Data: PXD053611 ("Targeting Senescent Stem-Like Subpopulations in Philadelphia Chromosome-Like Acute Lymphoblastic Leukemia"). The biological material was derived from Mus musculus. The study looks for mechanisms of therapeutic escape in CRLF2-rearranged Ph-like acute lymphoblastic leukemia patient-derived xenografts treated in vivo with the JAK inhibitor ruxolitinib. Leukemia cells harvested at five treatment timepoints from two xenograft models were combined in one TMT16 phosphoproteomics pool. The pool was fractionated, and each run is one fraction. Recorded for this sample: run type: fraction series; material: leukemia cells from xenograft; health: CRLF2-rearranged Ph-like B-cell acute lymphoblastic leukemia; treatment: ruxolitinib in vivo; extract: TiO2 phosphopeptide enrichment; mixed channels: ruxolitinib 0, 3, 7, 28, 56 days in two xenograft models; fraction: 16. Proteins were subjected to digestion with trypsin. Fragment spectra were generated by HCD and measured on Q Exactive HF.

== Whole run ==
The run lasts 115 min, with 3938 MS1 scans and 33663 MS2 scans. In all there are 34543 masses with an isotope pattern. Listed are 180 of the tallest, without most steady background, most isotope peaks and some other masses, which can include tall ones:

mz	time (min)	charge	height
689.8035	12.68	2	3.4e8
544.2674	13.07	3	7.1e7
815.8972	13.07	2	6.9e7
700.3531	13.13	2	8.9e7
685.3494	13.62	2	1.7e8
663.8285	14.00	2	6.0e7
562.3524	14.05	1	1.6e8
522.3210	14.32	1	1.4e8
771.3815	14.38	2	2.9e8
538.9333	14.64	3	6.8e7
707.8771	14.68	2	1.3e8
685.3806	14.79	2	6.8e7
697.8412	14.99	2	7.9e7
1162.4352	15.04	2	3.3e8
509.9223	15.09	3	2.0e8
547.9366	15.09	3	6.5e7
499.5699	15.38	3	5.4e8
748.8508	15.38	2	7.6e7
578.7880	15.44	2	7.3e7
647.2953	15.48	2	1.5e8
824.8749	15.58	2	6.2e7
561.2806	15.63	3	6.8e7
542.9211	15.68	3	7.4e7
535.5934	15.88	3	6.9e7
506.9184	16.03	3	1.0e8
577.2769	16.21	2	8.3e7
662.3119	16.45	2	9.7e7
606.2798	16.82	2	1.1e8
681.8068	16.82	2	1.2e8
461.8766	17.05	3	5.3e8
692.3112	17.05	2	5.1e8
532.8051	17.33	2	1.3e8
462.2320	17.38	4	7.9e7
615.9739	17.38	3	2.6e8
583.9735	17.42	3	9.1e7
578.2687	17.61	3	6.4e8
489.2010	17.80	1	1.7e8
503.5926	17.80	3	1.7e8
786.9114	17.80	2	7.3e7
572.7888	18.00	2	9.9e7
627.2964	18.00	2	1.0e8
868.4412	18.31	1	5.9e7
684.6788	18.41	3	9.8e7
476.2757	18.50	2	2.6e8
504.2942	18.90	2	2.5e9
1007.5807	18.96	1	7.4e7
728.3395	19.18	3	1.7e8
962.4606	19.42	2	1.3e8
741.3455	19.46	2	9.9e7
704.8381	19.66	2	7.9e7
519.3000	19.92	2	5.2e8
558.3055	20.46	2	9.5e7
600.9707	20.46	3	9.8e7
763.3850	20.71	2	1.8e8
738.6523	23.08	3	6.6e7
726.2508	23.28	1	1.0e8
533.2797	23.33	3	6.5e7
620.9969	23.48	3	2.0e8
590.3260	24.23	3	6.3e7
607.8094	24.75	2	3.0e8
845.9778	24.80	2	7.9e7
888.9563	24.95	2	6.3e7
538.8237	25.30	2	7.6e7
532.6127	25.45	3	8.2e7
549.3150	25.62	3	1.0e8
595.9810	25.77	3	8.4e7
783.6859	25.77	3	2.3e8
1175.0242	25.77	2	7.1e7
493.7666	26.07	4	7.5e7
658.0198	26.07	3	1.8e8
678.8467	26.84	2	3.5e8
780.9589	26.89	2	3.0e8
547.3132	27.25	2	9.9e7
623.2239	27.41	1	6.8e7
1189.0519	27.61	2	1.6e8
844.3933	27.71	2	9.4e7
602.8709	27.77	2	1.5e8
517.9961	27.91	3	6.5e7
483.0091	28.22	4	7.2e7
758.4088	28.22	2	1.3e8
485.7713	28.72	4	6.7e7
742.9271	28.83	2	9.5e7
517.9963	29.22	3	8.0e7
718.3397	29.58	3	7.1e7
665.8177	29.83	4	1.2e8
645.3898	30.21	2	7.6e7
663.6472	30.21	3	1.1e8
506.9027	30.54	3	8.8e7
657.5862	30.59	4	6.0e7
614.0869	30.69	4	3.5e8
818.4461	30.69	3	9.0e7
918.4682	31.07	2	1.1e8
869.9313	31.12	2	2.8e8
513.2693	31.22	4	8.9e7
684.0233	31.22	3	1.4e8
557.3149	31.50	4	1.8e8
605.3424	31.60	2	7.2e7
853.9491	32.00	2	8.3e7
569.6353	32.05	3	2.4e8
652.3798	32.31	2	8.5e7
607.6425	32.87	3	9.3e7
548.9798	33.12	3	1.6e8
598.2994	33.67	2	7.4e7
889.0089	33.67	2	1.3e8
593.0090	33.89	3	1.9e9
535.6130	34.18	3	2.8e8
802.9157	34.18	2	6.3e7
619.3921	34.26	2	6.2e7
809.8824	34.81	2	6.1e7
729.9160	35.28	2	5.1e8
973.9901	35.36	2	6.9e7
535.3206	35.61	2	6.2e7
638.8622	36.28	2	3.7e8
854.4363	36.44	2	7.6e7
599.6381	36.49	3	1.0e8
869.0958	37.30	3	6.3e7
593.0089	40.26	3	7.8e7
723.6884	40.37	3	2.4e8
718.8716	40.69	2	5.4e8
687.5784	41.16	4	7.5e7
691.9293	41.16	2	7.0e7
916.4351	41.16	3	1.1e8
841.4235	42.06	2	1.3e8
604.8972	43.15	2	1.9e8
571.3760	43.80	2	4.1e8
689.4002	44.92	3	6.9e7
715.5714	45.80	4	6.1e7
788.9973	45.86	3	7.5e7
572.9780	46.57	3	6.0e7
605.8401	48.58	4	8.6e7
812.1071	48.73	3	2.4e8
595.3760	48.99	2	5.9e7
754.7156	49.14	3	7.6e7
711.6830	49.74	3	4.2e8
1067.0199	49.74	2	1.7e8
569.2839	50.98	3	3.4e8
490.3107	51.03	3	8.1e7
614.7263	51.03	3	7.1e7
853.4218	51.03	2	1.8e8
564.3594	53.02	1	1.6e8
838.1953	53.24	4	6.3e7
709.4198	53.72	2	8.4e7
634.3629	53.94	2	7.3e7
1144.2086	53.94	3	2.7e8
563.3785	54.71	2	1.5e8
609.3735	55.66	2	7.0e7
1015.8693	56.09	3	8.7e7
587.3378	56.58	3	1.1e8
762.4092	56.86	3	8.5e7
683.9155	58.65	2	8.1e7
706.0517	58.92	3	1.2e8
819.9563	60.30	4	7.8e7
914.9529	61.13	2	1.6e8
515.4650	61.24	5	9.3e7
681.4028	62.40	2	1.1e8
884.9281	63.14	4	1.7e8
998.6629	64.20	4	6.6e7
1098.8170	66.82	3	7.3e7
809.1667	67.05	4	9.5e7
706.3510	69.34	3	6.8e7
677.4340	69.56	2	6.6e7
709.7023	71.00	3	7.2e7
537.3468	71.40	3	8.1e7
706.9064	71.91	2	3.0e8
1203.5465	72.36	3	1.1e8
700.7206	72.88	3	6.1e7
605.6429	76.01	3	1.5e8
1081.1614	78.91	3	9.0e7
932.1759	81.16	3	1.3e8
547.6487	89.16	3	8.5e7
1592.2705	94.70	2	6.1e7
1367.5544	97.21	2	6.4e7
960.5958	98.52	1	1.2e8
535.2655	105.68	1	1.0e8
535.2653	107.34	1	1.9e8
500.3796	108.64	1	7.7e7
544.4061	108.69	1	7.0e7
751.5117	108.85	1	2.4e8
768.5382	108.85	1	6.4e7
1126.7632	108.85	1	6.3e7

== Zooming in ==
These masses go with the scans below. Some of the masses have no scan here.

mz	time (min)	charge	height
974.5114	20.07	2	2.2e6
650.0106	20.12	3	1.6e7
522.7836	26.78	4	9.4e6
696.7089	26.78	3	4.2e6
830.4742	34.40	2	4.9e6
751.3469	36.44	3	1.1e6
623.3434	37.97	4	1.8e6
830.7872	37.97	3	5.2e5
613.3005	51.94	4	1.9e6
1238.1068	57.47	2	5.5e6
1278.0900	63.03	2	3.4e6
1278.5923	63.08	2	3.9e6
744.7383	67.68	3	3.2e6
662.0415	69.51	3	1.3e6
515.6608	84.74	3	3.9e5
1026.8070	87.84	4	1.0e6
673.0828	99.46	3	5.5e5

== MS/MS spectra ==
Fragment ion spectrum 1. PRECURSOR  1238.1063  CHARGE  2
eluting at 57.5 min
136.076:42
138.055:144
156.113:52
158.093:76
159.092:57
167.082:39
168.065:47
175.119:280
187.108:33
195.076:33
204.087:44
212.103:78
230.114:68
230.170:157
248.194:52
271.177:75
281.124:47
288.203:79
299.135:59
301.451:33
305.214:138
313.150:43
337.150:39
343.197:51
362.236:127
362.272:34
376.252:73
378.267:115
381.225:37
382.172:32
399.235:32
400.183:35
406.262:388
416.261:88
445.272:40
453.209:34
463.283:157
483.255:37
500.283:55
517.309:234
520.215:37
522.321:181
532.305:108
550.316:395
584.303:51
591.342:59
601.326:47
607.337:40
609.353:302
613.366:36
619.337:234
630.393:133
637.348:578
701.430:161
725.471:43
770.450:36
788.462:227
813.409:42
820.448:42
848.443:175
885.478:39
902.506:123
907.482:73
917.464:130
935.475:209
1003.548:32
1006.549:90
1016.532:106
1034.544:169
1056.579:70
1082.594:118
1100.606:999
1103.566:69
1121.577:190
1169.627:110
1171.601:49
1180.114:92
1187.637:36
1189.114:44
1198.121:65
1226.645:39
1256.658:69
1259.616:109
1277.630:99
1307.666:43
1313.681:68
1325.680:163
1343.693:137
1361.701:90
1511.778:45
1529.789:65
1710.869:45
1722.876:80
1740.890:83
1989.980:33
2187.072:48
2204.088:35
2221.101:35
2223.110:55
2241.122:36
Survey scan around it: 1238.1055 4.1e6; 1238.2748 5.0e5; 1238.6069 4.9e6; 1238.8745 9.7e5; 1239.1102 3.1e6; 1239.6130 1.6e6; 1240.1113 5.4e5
Proposed peptide: (+304.21)-TGSSPNSVSSS(+79.97)PTNSAITQLR
Certainty: good, 90%
Other candidates: (+304.21)-TGSSPNSVSS(+79.97)SPTNSAITQLR (speculative, 5%)
Assignments, assuming the first: 175.119 [y1]; 288.203 [y2]; 416.261 [y3]; 517.309 [y4]; 630.393 [y5]; 701.430 [y6]; 788.462 [y7]; 902.506 [y8]; 1003.548 [y9]; 1100.606 [y10]; 406.262 [b1]; 463.283 [b2]; 550.316 [b3]; 637.348 [b4]; 848.443 [b6]; 935.475 [b7]; 1034.544 [b8]; 1121.577 [b9]; 158.093 [y1-NH3]; 271.177 [y2-NH3]; 399.235 [y3-NH3]; 500.283 [y4-NH3]; 613.366 [y5-NH3]; 770.450 [y7-H2O]; 885.478 [y8-NH3]; 1082.594 [y10-H2O]; 1169.627 [y11-H3PO4]; 1256.658 [y12-H3PO4]; 1343.693 [y13-H3PO4]; 1529.789 [y15-H3PO4]; 1740.890 [y17-H3PO4]; 445.272 [b2-H2O]; 532.305 [b3-H2O]; 619.337 [b4-H2O]; 917.464 [b7-H2O]; 1016.532 [b8-H2O]; 1103.566 [b9-H2O]; 1277.630 [b11-H3PO4]; 378.267 [a1]; 522.321 [a3]; 609.353 [a4]; 820.448 [a6]; 907.482 [a7]; 1006.549 [a8]; 1189.114 [p-H3PO4^2]; 187.108 [internal SV]; 212.103 [internal PN]; 230.114 [internal TQ]; 281.124 [internal SPN-H2O]; 299.135 [internal SPN]; 313.150 [internal PTN]; 343.197 [internal ITQ]; 400.183 [internal PTNS]; 584.303 [internal PTNSAI]; 305.214 [cleaved tag]

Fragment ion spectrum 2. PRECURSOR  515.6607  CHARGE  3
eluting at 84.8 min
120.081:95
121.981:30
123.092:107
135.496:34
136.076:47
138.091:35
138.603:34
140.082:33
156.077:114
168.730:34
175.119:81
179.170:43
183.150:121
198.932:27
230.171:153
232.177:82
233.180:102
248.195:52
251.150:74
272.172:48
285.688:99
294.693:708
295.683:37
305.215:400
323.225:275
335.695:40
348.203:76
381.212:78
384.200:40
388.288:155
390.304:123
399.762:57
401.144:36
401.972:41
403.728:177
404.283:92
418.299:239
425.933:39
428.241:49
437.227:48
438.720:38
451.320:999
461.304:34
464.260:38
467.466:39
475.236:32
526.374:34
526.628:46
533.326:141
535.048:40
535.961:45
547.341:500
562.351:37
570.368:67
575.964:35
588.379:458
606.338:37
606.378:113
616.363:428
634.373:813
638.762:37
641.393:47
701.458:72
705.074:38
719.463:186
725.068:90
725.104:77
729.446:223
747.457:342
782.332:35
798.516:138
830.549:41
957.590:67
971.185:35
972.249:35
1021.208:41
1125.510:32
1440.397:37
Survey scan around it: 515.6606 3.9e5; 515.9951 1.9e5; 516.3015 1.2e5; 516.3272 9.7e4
Proposed peptide: (+304.21)-LESLPLHK(+304.21)
Certainty: firm, 99%
Other candidates: nothing close
Assignments: 451.320 [y1]; 588.379 [y2]; 294.693 [y2^2]; 701.458 [y3]; 798.516 [y4]; 399.762 [y4^2]; 418.299 [b1]; 547.341 [b2]; 634.373 [b3]; 747.457 [b4]; 957.590 [b6]; 570.368 [y2-H2O]; 616.363 [b3-H2O]; 729.446 [b4-H2O]; 390.304 [a1]; 606.378 [a3]; 719.463 [a4]; 251.150 [internal LH]; 348.203 [internal PLH]; 305.215 [cleaved tag]

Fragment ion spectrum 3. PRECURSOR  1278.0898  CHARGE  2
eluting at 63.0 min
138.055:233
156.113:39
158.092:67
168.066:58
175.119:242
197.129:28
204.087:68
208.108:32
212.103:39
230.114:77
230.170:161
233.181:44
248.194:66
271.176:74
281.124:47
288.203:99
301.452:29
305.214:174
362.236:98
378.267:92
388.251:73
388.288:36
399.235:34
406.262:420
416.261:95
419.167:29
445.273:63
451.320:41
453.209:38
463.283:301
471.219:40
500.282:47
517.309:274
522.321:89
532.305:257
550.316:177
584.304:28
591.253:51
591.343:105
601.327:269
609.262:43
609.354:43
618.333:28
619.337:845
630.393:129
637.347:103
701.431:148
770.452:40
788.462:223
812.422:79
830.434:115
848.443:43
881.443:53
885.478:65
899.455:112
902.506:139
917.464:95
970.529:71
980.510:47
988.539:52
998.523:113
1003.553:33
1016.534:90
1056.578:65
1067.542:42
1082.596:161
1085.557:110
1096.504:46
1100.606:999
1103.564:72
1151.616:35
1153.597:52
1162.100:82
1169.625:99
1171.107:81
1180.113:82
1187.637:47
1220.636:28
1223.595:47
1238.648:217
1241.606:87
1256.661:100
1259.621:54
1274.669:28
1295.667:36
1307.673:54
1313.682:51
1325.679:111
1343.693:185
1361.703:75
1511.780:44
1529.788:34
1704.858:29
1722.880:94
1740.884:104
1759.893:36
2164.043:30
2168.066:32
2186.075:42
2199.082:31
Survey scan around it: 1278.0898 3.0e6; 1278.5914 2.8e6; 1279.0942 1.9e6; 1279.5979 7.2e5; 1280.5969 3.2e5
Against scan 1, the neutral mass is about 79.97 Da heavier. Recurring here: that scan's y3, y4, y5, y6, y7, y8, y9 and y10.
Proposed peptide: (+304.21)-TGSS(+79.97)PNSVSSS(+79.97)PTNSAITQLR
Certainty: tentative, 55%
Other candidates: (+304.21)-TGSS(+79.97)PNSVSS(+79.97)SPTNSAITQLR (speculative, 20%); (+304.21)-TGSSPNS(+79.97)VSSS(+79.97)PTNSAITQLR (speculative, 15%)
Assignments, assuming the first: 175.119 [y1]; 288.203 [y2]; 416.261 [y3]; 517.309 [y4]; 630.393 [y5]; 701.431 [y6]; 788.462 [y7]; 902.506 [y8]; 1003.553 [y9]; 1100.606 [y10]; 406.262 [b1]; 463.283 [b2]; 550.316 [b3]; 158.092 [y1-NH3]; 271.176 [y2-NH3]; 399.235 [y3-NH3]; 500.282 [y4-NH3]; 770.452 [y7-H2O]; 885.478 [y8-NH3]; 1082.596 [y10-H2O]; 1169.625 [y11-H3PO4]; 1256.661 [y12-H3PO4]; 1343.693 [y13-H3PO4]; 1529.788 [y15-H3PO4]; 1740.884 [y17-H3PO4]; 445.273 [b2-H2O]; 532.305 [b3-H2O]; 619.337 [b4-H3PO4]; 830.434 [b6-H3PO4]; 917.464 [b7-H3PO4]; 1016.534 [b8-H3PO4]; 1096.504 [b8-H2O]; 1103.564 [b9-H3PO4]; 378.267 [a1]; 522.321 [a3]; 212.103 [internal PN]; 230.114 [internal TQ]; 471.219 [internal PTNSA]; 584.304 [internal PTNSAI]; 305.214 [cleaved tag]

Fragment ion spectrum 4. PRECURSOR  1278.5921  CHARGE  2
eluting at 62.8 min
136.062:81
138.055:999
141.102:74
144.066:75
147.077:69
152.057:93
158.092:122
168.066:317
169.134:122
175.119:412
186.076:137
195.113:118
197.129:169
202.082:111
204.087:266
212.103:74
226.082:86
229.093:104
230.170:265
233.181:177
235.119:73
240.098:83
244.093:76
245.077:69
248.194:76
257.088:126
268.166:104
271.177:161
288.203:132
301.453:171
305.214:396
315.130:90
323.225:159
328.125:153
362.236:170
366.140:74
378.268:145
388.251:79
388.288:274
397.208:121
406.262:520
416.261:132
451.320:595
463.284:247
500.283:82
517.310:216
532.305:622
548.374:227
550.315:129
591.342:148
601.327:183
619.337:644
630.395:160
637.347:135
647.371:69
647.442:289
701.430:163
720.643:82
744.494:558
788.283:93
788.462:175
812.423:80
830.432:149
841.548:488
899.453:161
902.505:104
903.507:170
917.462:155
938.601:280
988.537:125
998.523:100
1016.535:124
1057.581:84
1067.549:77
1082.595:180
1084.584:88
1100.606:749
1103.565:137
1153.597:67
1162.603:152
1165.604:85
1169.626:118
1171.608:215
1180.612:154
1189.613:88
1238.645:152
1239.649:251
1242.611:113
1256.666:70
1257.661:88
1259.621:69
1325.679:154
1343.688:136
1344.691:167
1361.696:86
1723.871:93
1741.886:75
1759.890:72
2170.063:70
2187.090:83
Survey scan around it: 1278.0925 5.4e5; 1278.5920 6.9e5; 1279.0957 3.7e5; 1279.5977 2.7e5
Proposed peptide: (+304.21)-TGSSPNS(+79.97)VSSS(+79.97)PTNSAITQLR with an M+1 precursor
Certainty: fair, 70%
Other candidates: (+304.21)-TGSS(+79.97)PNSVSSS(+79.97)PTNSAITQLR with an M+1 precursor (speculative, 20%)
Assignments, assuming the first: 175.119 [y1]; 288.203 [y2]; 416.261 [y3]; 517.310 [y4]; 630.395 [y5]; 701.430 [y6]; 788.462 [y7]; 902.505 [y8]; 1100.606 [y10]; 406.262 [b1]; 463.284 [b2]; 550.315 [b3]; 637.347 [b4]; 158.092 [y1-NH3]; 271.177 [y2-NH3]; 500.283 [y4-NH3]; 1082.595 [y10-H2O]; 1169.626 [y11-H3PO4]; 1256.666 [y12-H3PO4]; 1343.688 [y13-H3PO4]; 532.305 [b3-H2O]; 619.337 [b4-H2O]; 830.432 [b6-H2O]; 917.462 [b7-H3PO4]; 1016.535 [b8-H3PO4]; 1103.565 [b9-H3PO4]; 378.268 [a1]; 305.214 [cleaved tag]; 903.507 [y8 M+1]; 1257.661 [y12-H3PO4 M+1]; 1344.691 [y13-H3PO4 M+1]

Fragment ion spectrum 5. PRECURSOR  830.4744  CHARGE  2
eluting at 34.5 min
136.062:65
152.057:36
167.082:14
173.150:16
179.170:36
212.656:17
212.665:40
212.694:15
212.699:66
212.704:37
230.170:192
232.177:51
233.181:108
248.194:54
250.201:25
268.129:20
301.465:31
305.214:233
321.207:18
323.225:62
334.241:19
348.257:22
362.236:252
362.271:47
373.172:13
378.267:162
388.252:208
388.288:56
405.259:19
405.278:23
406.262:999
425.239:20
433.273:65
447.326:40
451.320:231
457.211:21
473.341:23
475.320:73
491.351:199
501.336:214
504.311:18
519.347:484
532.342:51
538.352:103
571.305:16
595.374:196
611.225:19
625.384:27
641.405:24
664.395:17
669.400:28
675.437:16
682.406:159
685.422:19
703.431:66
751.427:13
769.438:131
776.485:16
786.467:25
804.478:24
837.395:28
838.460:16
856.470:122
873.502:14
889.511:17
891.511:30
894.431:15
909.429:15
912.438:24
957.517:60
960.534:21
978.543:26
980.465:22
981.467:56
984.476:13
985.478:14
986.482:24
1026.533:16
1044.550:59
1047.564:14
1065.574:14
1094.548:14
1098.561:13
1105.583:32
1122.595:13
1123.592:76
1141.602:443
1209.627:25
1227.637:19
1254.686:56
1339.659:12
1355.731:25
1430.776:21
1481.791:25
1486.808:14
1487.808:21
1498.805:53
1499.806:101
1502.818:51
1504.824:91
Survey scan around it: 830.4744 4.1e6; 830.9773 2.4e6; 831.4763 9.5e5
Proposed peptide: (+304.21)-TLPSTSSSGSK(+304.21)
Certainty: firm, 99%
Other candidates: nothing close
Assignments: 451.320 [y1]; 538.352 [y2]; 595.374 [y3]; 682.406 [y4]; 769.438 [y5]; 856.470 [y6]; 957.517 [y7]; 1044.550 [y8]; 1141.602 [y9]; 571.305 [y9^2]; 1254.686 [y10]; 406.262 [b1]; 519.347 [b2]; 703.431 [b4]; 804.478 [b5]; 891.511 [b6]; 978.543 [b7]; 1065.574 [b8]; 1122.595 [b9]; 1209.627 [b10]; 664.395 [y4-H2O]; 751.427 [y5-H2O]; 838.460 [y6-H2O]; 1026.533 [y8-H2O]; 1123.592 [y9-H2O]; 501.336 [b2-H2O]; 685.422 [b4-H2O]; 786.467 [b5-H2O]; 873.502 [b6-H2O]; 960.534 [b7-H2O]; 1047.564 [b8-H2O]; 378.267 [a1]; 491.351 [a2]; 675.437 [a4]; 776.485 [a5]; 373.172 [internal PSTS]; 305.214 [cleaved tag]

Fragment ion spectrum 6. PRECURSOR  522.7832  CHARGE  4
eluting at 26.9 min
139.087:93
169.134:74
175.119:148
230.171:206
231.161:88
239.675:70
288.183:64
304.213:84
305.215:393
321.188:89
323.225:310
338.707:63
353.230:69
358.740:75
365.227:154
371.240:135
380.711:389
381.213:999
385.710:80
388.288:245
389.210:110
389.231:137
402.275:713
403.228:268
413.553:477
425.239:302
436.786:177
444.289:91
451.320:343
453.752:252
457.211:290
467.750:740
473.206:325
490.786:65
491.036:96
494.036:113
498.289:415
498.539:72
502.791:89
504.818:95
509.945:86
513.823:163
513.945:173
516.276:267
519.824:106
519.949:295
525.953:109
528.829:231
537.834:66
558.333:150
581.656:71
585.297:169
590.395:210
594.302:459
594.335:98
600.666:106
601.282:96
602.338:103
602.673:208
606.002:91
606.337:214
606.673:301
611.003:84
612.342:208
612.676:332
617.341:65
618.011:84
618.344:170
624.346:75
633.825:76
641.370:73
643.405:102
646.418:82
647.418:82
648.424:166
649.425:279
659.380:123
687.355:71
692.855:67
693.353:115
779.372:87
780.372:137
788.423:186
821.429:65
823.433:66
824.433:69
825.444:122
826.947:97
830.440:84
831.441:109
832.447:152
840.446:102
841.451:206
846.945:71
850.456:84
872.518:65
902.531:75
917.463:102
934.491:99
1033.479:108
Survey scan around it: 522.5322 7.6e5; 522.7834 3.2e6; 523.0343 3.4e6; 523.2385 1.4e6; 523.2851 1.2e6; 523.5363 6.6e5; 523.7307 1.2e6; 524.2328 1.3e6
Proposed peptide: (+304.21)-RNTEEPSS(+79.97)PVRK(+304.21)
Certainty: good, 95%
Other candidates: nothing close
Assignments: 451.320 [y1]; 304.213 [y2^2]; 402.275 [y4^2]; 231.161 [b1^2]; 288.183 [b2^2]; 338.707 [b3^2]; 403.228 [b4^2]; 934.491 [b5]; 467.750 [b5^2]; 516.276 [b6^2]; 590.395 [y2-NH3]; 436.786 [y5-H3PO4^2]; 528.829 [y7-H3PO4^2]; 633.825 [y8-NH3^2]; 558.333 [b2-NH3]; 659.380 [b3-NH3]; 788.423 [b4-NH3]; 917.463 [b5-NH3]; 594.302 [b8-H3PO4^2]; 498.289 [p-H3PO4^4]; 353.230 [internal PVR]; 305.215 [cleaved tag]; 498.539 [p-H3PO4^4 M+1]

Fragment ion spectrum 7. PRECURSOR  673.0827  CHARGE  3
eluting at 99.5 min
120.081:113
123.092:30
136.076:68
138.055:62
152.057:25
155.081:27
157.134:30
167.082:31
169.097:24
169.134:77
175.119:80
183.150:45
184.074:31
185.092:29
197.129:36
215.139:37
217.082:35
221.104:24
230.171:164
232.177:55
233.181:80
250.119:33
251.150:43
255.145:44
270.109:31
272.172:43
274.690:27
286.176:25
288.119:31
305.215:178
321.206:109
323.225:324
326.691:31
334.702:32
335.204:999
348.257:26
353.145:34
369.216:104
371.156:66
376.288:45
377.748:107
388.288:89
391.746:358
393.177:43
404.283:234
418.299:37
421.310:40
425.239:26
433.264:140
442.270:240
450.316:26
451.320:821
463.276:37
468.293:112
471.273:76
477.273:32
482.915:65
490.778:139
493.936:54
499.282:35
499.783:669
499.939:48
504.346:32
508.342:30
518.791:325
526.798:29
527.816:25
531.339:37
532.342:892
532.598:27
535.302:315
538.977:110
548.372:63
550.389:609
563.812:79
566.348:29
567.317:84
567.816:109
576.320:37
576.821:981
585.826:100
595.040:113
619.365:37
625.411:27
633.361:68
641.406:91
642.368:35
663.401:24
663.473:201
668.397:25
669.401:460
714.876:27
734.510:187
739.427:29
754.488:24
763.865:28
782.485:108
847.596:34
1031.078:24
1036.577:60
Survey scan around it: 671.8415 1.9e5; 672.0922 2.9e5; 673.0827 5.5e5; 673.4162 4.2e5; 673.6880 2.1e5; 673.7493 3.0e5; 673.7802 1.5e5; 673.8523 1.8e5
Proposed peptide: (+304.21)-VQHITDATLAIVK(+304.21)
Certainty: firm, 99%
Other candidates: nothing close
Assignments: 451.320 [y1]; 550.389 [y2]; 663.473 [y3]; 734.510 [y4]; 847.596 [y5]; 404.283 [b1]; 532.342 [b2]; 669.401 [b3]; 335.204 [b3^2]; 782.485 [b4]; 391.746 [b4^2]; 442.270 [b5^2]; 499.783 [b6^2]; 535.302 [b7^2]; 585.826 [b8^2]; 642.368 [b9^2]; 326.691 [b3-NH3^2]; 433.264 [b5-H2O^2]; 490.778 [b6-H2O^2]; 576.821 [b8-H2O^2]; 633.361 [b9-H2O^2]; 376.288 [a1]; 504.346 [a2]; 641.406 [a3]; 754.488 [a4]; 197.129 [internal IT-H2O]; 215.139 [internal IT]; 217.082 [internal TD]; 251.150 [internal HI]; 270.109 [internal TDA-H2O]; 286.176 [internal ATL]; 288.119 [internal TDA]; 305.215 [cleaved tag]

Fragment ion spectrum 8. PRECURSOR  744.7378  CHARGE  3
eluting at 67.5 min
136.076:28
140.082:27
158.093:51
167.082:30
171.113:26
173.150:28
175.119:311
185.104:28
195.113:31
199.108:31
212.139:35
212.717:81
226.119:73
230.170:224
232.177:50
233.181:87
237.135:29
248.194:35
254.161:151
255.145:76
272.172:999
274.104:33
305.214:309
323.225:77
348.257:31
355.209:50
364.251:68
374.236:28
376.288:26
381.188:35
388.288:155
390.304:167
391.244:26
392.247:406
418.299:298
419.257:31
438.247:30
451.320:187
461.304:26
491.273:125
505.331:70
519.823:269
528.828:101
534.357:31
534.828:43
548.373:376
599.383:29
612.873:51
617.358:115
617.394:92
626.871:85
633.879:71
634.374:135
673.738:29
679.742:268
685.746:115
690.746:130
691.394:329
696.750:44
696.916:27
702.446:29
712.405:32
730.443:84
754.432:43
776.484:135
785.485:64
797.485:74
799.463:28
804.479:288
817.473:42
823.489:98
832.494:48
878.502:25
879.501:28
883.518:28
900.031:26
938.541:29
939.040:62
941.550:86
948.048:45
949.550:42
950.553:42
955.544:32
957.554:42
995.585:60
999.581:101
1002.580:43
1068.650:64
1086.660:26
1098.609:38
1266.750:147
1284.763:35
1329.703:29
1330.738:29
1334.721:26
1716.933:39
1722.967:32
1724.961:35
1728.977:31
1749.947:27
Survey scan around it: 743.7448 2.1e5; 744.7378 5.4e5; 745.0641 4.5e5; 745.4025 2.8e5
Proposed peptide: (+304.21)-ISEGLPTPTK(+304.21)M(+15.99)T(+79.97)PR
Certainty: firm, 98%
Other candidates: nothing close
Assignments: 175.119 [y1]; 272.172 [y2]; 418.299 [b1]; 505.331 [b2]; 634.374 [b3]; 691.394 [b4]; 804.479 [b5]; 1002.580 [b7]; 158.093 [y1-NH3]; 254.161 [y2-H2O]; 255.145 [y2-NH3]; 355.209 [y3-H3PO4]; 617.358 [y8-H3PO4^2]; 1330.738 [y9-H3PO4]; 1716.933 [y13-H3PO4]; 883.518 [b6-H2O]; 390.304 [a1]; 776.484 [a5]; 274.104 [internal SEG]; 305.214 [cleaved tag]

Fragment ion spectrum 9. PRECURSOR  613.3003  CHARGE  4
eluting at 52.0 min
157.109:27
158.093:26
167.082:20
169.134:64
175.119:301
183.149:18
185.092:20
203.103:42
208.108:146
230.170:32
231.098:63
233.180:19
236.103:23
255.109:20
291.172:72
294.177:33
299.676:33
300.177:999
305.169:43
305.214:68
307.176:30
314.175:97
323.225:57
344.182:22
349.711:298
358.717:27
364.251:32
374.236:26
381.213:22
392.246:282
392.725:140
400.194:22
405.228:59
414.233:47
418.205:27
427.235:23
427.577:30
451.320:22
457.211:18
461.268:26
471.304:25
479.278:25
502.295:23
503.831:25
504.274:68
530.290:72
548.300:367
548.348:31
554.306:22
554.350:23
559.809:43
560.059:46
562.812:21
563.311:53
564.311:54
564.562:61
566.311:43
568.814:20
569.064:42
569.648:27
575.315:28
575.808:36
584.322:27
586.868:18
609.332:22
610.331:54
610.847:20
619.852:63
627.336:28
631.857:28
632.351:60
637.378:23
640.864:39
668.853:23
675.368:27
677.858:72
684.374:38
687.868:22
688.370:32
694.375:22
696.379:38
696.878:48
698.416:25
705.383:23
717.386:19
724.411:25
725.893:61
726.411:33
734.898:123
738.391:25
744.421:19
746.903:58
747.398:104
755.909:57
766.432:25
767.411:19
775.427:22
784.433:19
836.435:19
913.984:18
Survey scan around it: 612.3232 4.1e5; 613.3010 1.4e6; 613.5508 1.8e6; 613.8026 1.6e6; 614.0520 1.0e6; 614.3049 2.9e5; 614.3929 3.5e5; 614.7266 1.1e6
Proposed peptide: not identified

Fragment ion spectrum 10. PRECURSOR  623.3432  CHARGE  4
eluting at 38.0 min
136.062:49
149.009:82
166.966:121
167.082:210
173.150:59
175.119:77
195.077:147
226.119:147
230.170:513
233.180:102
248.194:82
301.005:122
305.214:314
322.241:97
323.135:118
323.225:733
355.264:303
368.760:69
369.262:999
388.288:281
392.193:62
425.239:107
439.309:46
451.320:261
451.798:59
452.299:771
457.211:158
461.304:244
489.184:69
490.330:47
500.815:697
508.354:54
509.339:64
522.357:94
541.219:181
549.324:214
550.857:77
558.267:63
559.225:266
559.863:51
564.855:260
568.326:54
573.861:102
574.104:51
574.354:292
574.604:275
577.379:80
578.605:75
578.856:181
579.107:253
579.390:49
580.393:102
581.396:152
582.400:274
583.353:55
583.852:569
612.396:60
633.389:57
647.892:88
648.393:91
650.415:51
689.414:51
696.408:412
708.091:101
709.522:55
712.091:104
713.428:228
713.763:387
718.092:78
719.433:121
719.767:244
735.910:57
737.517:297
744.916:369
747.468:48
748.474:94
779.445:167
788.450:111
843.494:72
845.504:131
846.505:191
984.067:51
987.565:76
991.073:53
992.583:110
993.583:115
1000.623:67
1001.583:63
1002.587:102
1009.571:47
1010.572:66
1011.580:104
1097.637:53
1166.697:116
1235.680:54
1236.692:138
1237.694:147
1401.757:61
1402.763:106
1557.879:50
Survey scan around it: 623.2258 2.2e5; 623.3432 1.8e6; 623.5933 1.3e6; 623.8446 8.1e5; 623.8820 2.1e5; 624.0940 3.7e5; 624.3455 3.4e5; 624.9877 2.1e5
Proposed peptide: (+304.21)-K(+304.21)PS(+79.97)PQPS(+79.97)PPRQAK(+304.21)
Certainty: firm, 99%
Other candidates: nothing close
Assignments: 451.320 [y1]; 522.357 [y2]; 650.415 [y3]; 1000.623 [y6]; 500.815 [y6^2]; 737.517 [b1]; 369.262 [b1^2]; 633.389 [y3-NH3]; 1166.697 [y8-H3PO4]; 583.852 [y8-H3PO4^2]; 696.408 [y10-H3PO4^2]; 452.299 [b3-H3PO4^2]; 564.855 [b5-H3PO4^2]; 709.522 [a1]; 305.214 [cleaved tag]

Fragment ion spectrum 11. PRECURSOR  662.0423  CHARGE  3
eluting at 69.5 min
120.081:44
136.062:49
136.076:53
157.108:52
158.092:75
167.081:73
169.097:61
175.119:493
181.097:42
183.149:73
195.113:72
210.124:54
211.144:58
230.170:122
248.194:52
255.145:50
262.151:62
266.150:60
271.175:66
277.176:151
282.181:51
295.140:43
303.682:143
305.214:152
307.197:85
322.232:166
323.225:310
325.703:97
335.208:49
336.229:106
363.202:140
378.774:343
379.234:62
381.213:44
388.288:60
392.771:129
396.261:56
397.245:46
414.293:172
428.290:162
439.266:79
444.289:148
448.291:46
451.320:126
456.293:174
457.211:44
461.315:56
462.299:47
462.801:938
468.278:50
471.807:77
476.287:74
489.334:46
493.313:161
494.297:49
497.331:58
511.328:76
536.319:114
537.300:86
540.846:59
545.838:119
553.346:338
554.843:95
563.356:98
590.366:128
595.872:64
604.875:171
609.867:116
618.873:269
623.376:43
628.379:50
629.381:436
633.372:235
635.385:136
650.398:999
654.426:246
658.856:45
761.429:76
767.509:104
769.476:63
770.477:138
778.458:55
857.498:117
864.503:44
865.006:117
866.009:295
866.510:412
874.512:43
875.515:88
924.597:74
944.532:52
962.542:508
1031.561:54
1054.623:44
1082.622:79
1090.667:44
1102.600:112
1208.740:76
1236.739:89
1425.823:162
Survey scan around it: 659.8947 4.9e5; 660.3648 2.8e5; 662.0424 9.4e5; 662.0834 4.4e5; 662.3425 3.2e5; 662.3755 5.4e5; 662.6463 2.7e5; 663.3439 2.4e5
Proposed peptide: (+304.21)-RPLIAS(+79.97)PSQPPPALR
Certainty: firm, 99%
Other candidates: nothing close
Assignments: 175.119 [y1]; 456.293 [y4]; 553.346 [y5]; 277.176 [y5^2]; 650.398 [y6]; 325.703 [y6^2]; 778.458 [y7]; 962.542 [y9]; 461.315 [b1]; 336.229 [b3^2]; 392.771 [b4^2]; 428.290 [b5^2]; 157.108 [y1-H2O]; 158.092 [y1-NH3]; 271.175 [y2-NH3]; 439.266 [y4-NH3]; 536.319 [y5-NH3]; 633.372 [y6-NH3]; 761.429 [y7-NH3]; 944.532 [y9-H2O]; 1031.561 [y10-H3PO4]; 1425.823 [y14-H3PO4]; 654.426 [b3-NH3]; 767.509 [b4-NH3]; 924.597 [b6-H3PO4]; 462.801 [b6-H3PO4^2]; 1102.600 [b7-NH3]; 511.328 [b7-H3PO4^2]; 554.843 [b8-H3PO4^2]; 1236.739 [b9-H3PO4]; 618.873 [b9-H3PO4^2]; 658.856 [b9-H2O^2]; 629.381 [p-H3PO4^3]; 169.097 [internal PA]; 183.149 [internal PL-CO]; 195.113 [internal PP]; 211.144 [internal PL]; 266.150 [internal PPA]; 282.181 [internal PAL]; 363.202 [internal PPPA]; 379.234 [internal PPAL]; 476.287 [internal PPPAL]; 305.214 [cleaved tag]

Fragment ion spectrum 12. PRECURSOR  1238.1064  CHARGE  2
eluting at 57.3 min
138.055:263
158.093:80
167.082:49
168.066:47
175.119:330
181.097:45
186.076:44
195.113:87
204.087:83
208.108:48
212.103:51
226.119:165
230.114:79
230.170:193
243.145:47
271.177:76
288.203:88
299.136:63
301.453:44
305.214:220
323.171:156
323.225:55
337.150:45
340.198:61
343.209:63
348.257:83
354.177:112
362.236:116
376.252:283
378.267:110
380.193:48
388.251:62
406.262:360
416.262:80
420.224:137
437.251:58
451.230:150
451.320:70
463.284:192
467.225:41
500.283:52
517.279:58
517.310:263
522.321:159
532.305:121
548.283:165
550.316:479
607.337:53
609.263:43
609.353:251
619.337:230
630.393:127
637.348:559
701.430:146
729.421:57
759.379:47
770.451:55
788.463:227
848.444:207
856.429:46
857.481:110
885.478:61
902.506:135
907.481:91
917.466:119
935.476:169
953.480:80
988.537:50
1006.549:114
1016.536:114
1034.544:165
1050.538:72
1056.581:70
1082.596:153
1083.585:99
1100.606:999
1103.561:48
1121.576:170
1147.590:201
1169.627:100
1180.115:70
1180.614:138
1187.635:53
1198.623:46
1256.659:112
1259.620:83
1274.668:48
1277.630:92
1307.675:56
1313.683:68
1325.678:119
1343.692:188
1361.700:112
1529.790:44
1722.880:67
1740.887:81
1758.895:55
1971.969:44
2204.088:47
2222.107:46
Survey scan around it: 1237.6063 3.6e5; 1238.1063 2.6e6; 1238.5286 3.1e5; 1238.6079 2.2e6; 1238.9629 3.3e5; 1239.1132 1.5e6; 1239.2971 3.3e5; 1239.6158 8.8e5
Same precursor as scan 1 and at about the same time. Shared peaks include scan 1's y2, y3, y4, y5, y6, y7, y8 and y10.
Proposed peptide: (+304.21)-TGSSPNSVSSS(+79.97)PTNSAITQLR
Certainty: good, 90%
Other candidates: (+304.21)-TGSSPNSVSS(+79.97)SPTNSAITQLR (speculative, 10%)
Assignments, assuming the first: 175.119 [y1]; 288.203 [y2]; 416.262 [y3]; 517.310 [y4]; 630.393 [y5]; 701.430 [y6]; 788.463 [y7]; 902.506 [y8]; 1100.606 [y10]; 406.262 [b1]; 463.284 [b2]; 550.316 [b3]; 637.348 [b4]; 848.444 [b6]; 935.476 [b7]; 1034.544 [b8]; 1121.576 [b9]; 158.093 [y1-NH3]; 271.177 [y2-NH3]; 500.283 [y4-NH3]; 770.451 [y7-H2O]; 885.478 [y8-NH3]; 1082.596 [y10-H2O]; 1083.585 [y10-NH3]; 1169.627 [y11-H3PO4]; 1256.659 [y12-H3PO4]; 1343.692 [y13-H3PO4]; 1529.790 [y15-H3PO4]; 1740.887 [y17-H3PO4]; 1971.969 [y20-H3PO4]; 532.305 [b3-H2O]; 619.337 [b4-H2O]; 917.466 [b7-H2O]; 1016.536 [b8-H2O]; 1103.561 [b9-H2O]; 1277.630 [b11-H3PO4]; 378.267 [a1]; 522.321 [a3]; 609.353 [a4]; 907.481 [a7]; 1006.549 [a8]; 212.103 [internal PN]; 230.114 [internal TQ]; 299.136 [internal SPN]; 305.214 [cleaved tag]

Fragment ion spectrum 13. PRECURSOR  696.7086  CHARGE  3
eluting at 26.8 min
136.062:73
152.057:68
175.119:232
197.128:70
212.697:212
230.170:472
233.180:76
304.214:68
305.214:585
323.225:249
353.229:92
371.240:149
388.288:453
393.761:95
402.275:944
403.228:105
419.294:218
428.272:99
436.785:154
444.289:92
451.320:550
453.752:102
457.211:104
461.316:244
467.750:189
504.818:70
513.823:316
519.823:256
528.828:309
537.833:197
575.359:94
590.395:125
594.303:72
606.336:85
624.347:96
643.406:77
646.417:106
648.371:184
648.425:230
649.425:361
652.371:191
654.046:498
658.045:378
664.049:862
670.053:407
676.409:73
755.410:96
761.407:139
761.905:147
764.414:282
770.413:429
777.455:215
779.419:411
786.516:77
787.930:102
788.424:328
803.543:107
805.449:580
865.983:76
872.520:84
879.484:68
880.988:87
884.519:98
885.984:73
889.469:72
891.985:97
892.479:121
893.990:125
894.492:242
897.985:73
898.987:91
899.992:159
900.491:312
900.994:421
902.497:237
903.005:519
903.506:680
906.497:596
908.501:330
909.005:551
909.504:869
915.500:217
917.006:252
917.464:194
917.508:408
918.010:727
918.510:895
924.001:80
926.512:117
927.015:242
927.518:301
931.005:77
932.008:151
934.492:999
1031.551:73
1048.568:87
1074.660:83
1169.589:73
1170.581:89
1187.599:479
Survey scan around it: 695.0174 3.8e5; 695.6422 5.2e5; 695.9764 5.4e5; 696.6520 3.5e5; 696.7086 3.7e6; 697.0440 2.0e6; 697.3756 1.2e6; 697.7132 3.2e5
Same neutral mass as scan 6, at another charge and at about the same time. Recurring here: that scan's b4^2, b5, b5^2, y1, y2^2 and y4^2.
Proposed peptide: (+304.21)-RNTEEPSS(+79.97)PVRK(+304.21)
Certainty: firm, 98%
Other candidates: nothing close
Assignments: 451.320 [y1]; 304.214 [y2^2]; 803.543 [y4]; 402.275 [y4^2]; 461.316 [b1]; 575.359 [b2]; 676.409 [b3]; 805.449 [b4]; 403.228 [b4^2]; 934.492 [b5]; 467.750 [b5^2]; 1031.551 [b6]; 590.395 [y2-NH3]; 786.516 [y4-NH3]; 393.761 [y4-NH3^2]; 436.785 [y5-H3PO4^2]; 528.828 [y7-H3PO4^2]; 788.424 [b4-NH3]; 917.464 [b5-NH3]; 1187.599 [b8-H3PO4]; 594.303 [b8-H3PO4^2]; 770.413 [b11-H3PO4^2]; 777.455 [a4]; 906.497 [a5]; 664.049 [p-H3PO4^3]; 353.229 [internal PVR]; 305.214 [cleaved tag]

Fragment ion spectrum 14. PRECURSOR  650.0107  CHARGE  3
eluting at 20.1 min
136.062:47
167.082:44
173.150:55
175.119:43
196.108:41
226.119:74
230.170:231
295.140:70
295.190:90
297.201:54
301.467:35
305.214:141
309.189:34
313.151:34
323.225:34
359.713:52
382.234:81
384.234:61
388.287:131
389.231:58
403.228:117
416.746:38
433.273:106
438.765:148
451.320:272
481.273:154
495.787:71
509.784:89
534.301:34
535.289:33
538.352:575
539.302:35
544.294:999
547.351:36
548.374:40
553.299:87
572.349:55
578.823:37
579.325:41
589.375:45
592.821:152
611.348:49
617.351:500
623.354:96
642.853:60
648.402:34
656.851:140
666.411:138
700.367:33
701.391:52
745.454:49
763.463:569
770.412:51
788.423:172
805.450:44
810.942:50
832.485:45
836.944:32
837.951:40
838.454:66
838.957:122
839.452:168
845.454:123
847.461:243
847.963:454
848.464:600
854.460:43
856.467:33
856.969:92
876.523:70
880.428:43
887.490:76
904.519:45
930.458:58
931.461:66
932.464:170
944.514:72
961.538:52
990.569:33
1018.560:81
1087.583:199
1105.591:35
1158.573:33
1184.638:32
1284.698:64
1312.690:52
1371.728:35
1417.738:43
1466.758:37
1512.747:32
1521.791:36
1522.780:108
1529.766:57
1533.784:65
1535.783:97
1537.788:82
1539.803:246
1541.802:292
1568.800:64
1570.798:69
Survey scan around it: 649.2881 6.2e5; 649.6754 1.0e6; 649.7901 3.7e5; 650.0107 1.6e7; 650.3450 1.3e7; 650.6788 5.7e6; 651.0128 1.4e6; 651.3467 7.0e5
Proposed peptide: (+304.21)-QRESVGGS(+79.97)PQSK(+304.21)
Certainty: firm, 99%
Other candidates: nothing close
Assignments: 451.320 [y1]; 538.352 [y2]; 666.411 [y3]; 763.463 [y4]; 382.234 [y4^2]; 930.458 [y5]; 433.273 [b1]; 589.375 [b2]; 295.190 [b2^2]; 359.713 [b3^2]; 805.450 [b4]; 403.228 [b4^2]; 904.519 [b5]; 961.538 [b6]; 481.273 [b6^2]; 1018.560 [b7]; 509.784 [b7^2]; 648.402 [y3-H2O]; 745.454 [y4-H2O]; 832.485 [y5-H3PO4]; 416.746 [y5-H3PO4^2]; 572.349 [b2-NH3]; 701.391 [b3-NH3]; 788.423 [b4-NH3]; 887.490 [b5-NH3]; 944.514 [b6-NH3]; 1087.583 [b8-H3PO4]; 544.294 [b8-H3PO4^2]; 1184.638 [b9-H3PO4]; 592.821 [b9-H3PO4^2]; 1312.690 [b10-H3PO4]; 656.851 [b10-H3PO4^2]; 700.367 [b11-H3PO4^2]; 876.523 [a5]; 990.569 [a7]; 617.351 [p-H3PO4^3]; 226.119 [internal PQ]; 295.140 [internal PQS-H2O]; 313.151 [internal PQS]; 305.214 [cleaved tag]; 931.461 [y5 M+1]

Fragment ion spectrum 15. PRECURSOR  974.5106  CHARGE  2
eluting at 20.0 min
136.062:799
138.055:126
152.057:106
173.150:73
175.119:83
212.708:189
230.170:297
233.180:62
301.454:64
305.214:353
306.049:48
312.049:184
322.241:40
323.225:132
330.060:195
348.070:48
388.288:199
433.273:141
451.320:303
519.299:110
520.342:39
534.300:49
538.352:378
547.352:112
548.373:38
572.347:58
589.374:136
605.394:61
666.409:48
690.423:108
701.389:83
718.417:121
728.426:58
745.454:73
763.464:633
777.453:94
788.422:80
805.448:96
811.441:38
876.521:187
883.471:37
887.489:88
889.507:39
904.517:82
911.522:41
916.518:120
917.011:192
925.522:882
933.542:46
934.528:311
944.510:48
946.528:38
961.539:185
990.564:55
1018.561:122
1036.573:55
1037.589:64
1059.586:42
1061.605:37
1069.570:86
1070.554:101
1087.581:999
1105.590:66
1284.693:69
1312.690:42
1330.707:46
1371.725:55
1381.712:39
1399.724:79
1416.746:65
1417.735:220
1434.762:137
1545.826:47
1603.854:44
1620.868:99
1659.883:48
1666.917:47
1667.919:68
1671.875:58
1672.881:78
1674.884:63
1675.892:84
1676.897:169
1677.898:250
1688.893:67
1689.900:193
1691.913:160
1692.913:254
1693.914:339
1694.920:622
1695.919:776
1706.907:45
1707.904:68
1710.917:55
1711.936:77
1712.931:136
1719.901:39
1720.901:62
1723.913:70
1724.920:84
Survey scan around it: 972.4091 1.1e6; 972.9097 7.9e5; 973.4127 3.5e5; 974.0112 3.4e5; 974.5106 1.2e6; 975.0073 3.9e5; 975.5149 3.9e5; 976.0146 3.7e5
The same neutral mass as scan 14, in a different charge state and at about the same time. The peaks in common include scan 14's b4, b5, b6, b7, y1, y2, y3 and y4.
Proposed peptide: (+304.21)-QRESVGGS(+79.97)PQSK(+304.21)
Certainty: firm, 99%
Other candidates: nothing close
Assignments: 451.320 [y1]; 538.352 [y2]; 666.409 [y3]; 763.464 [y4]; 433.273 [b1]; 589.374 [b2]; 718.417 [b3]; 805.448 [b4]; 904.517 [b5]; 961.539 [b6]; 1018.561 [b7]; 520.342 [y2-H2O]; 745.454 [y4-H2O]; 889.507 [y6-H3PO4]; 946.528 [y7-H3PO4]; 572.347 [b2-NH3]; 701.389 [b3-NH3]; 788.422 [b4-NH3]; 887.489 [b5-NH3]; 944.510 [b6-NH3]; 1087.581 [b8-H3PO4]; 1312.690 [b10-H3PO4]; 1399.724 [b11-H3PO4]; 690.423 [a3]; 777.453 [a4]; 876.521 [a5]; 933.542 [a6]; 990.564 [a7]; 925.522 [p-H3PO4^2]; 305.214 [cleaved tag]

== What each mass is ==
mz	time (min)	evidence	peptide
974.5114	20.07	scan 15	(+304.21)-QRESVGGS(+79.97)PQSK(+304.21)
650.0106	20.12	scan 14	(+304.21)-QRESVGGS(+79.97)PQSK(+304.21)
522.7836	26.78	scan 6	(+304.21)-RNTEEPSS(+79.97)PVRK(+304.21)
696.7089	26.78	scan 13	(+304.21)-RNTEEPSS(+79.97)PVRK(+304.21)
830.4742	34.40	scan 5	(+304.21)-TLPSTSSSGSK(+304.21)
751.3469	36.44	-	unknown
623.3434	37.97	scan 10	(+304.21)-K(+304.21)PS(+79.97)PQPS(+79.97)PPRQAK(+304.21)
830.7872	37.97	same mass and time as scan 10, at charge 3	(+304.21)-K(+304.21)PS(+79.97)PQPS(+79.97)PPRQAK(+304.21)
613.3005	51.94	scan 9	unknown
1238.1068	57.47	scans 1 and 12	(+304.21)-TGSSPNSVSSS(+79.97)PTNSAITQLR (site uncertain)
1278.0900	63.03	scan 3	(+304.21)-TGSS(+79.97)PNSVSSS(+79.97)PTNSAITQLR (site uncertain)
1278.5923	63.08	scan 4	(+304.21)-TGSSPNS(+79.97)VSSS(+79.97)PTNSAITQLR with an M+1 precursor (site uncertain)
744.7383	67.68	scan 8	(+304.21)-ISEGLPTPTK(+304.21)M(+15.99)T(+79.97)PR
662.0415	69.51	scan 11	(+304.21)-RPLIAS(+79.97)PSQPPPALR
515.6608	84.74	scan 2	(+304.21)-LESLPLHK(+304.21)
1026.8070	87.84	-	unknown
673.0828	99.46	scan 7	(+304.21)-VQHITDATLAIVK(+304.21)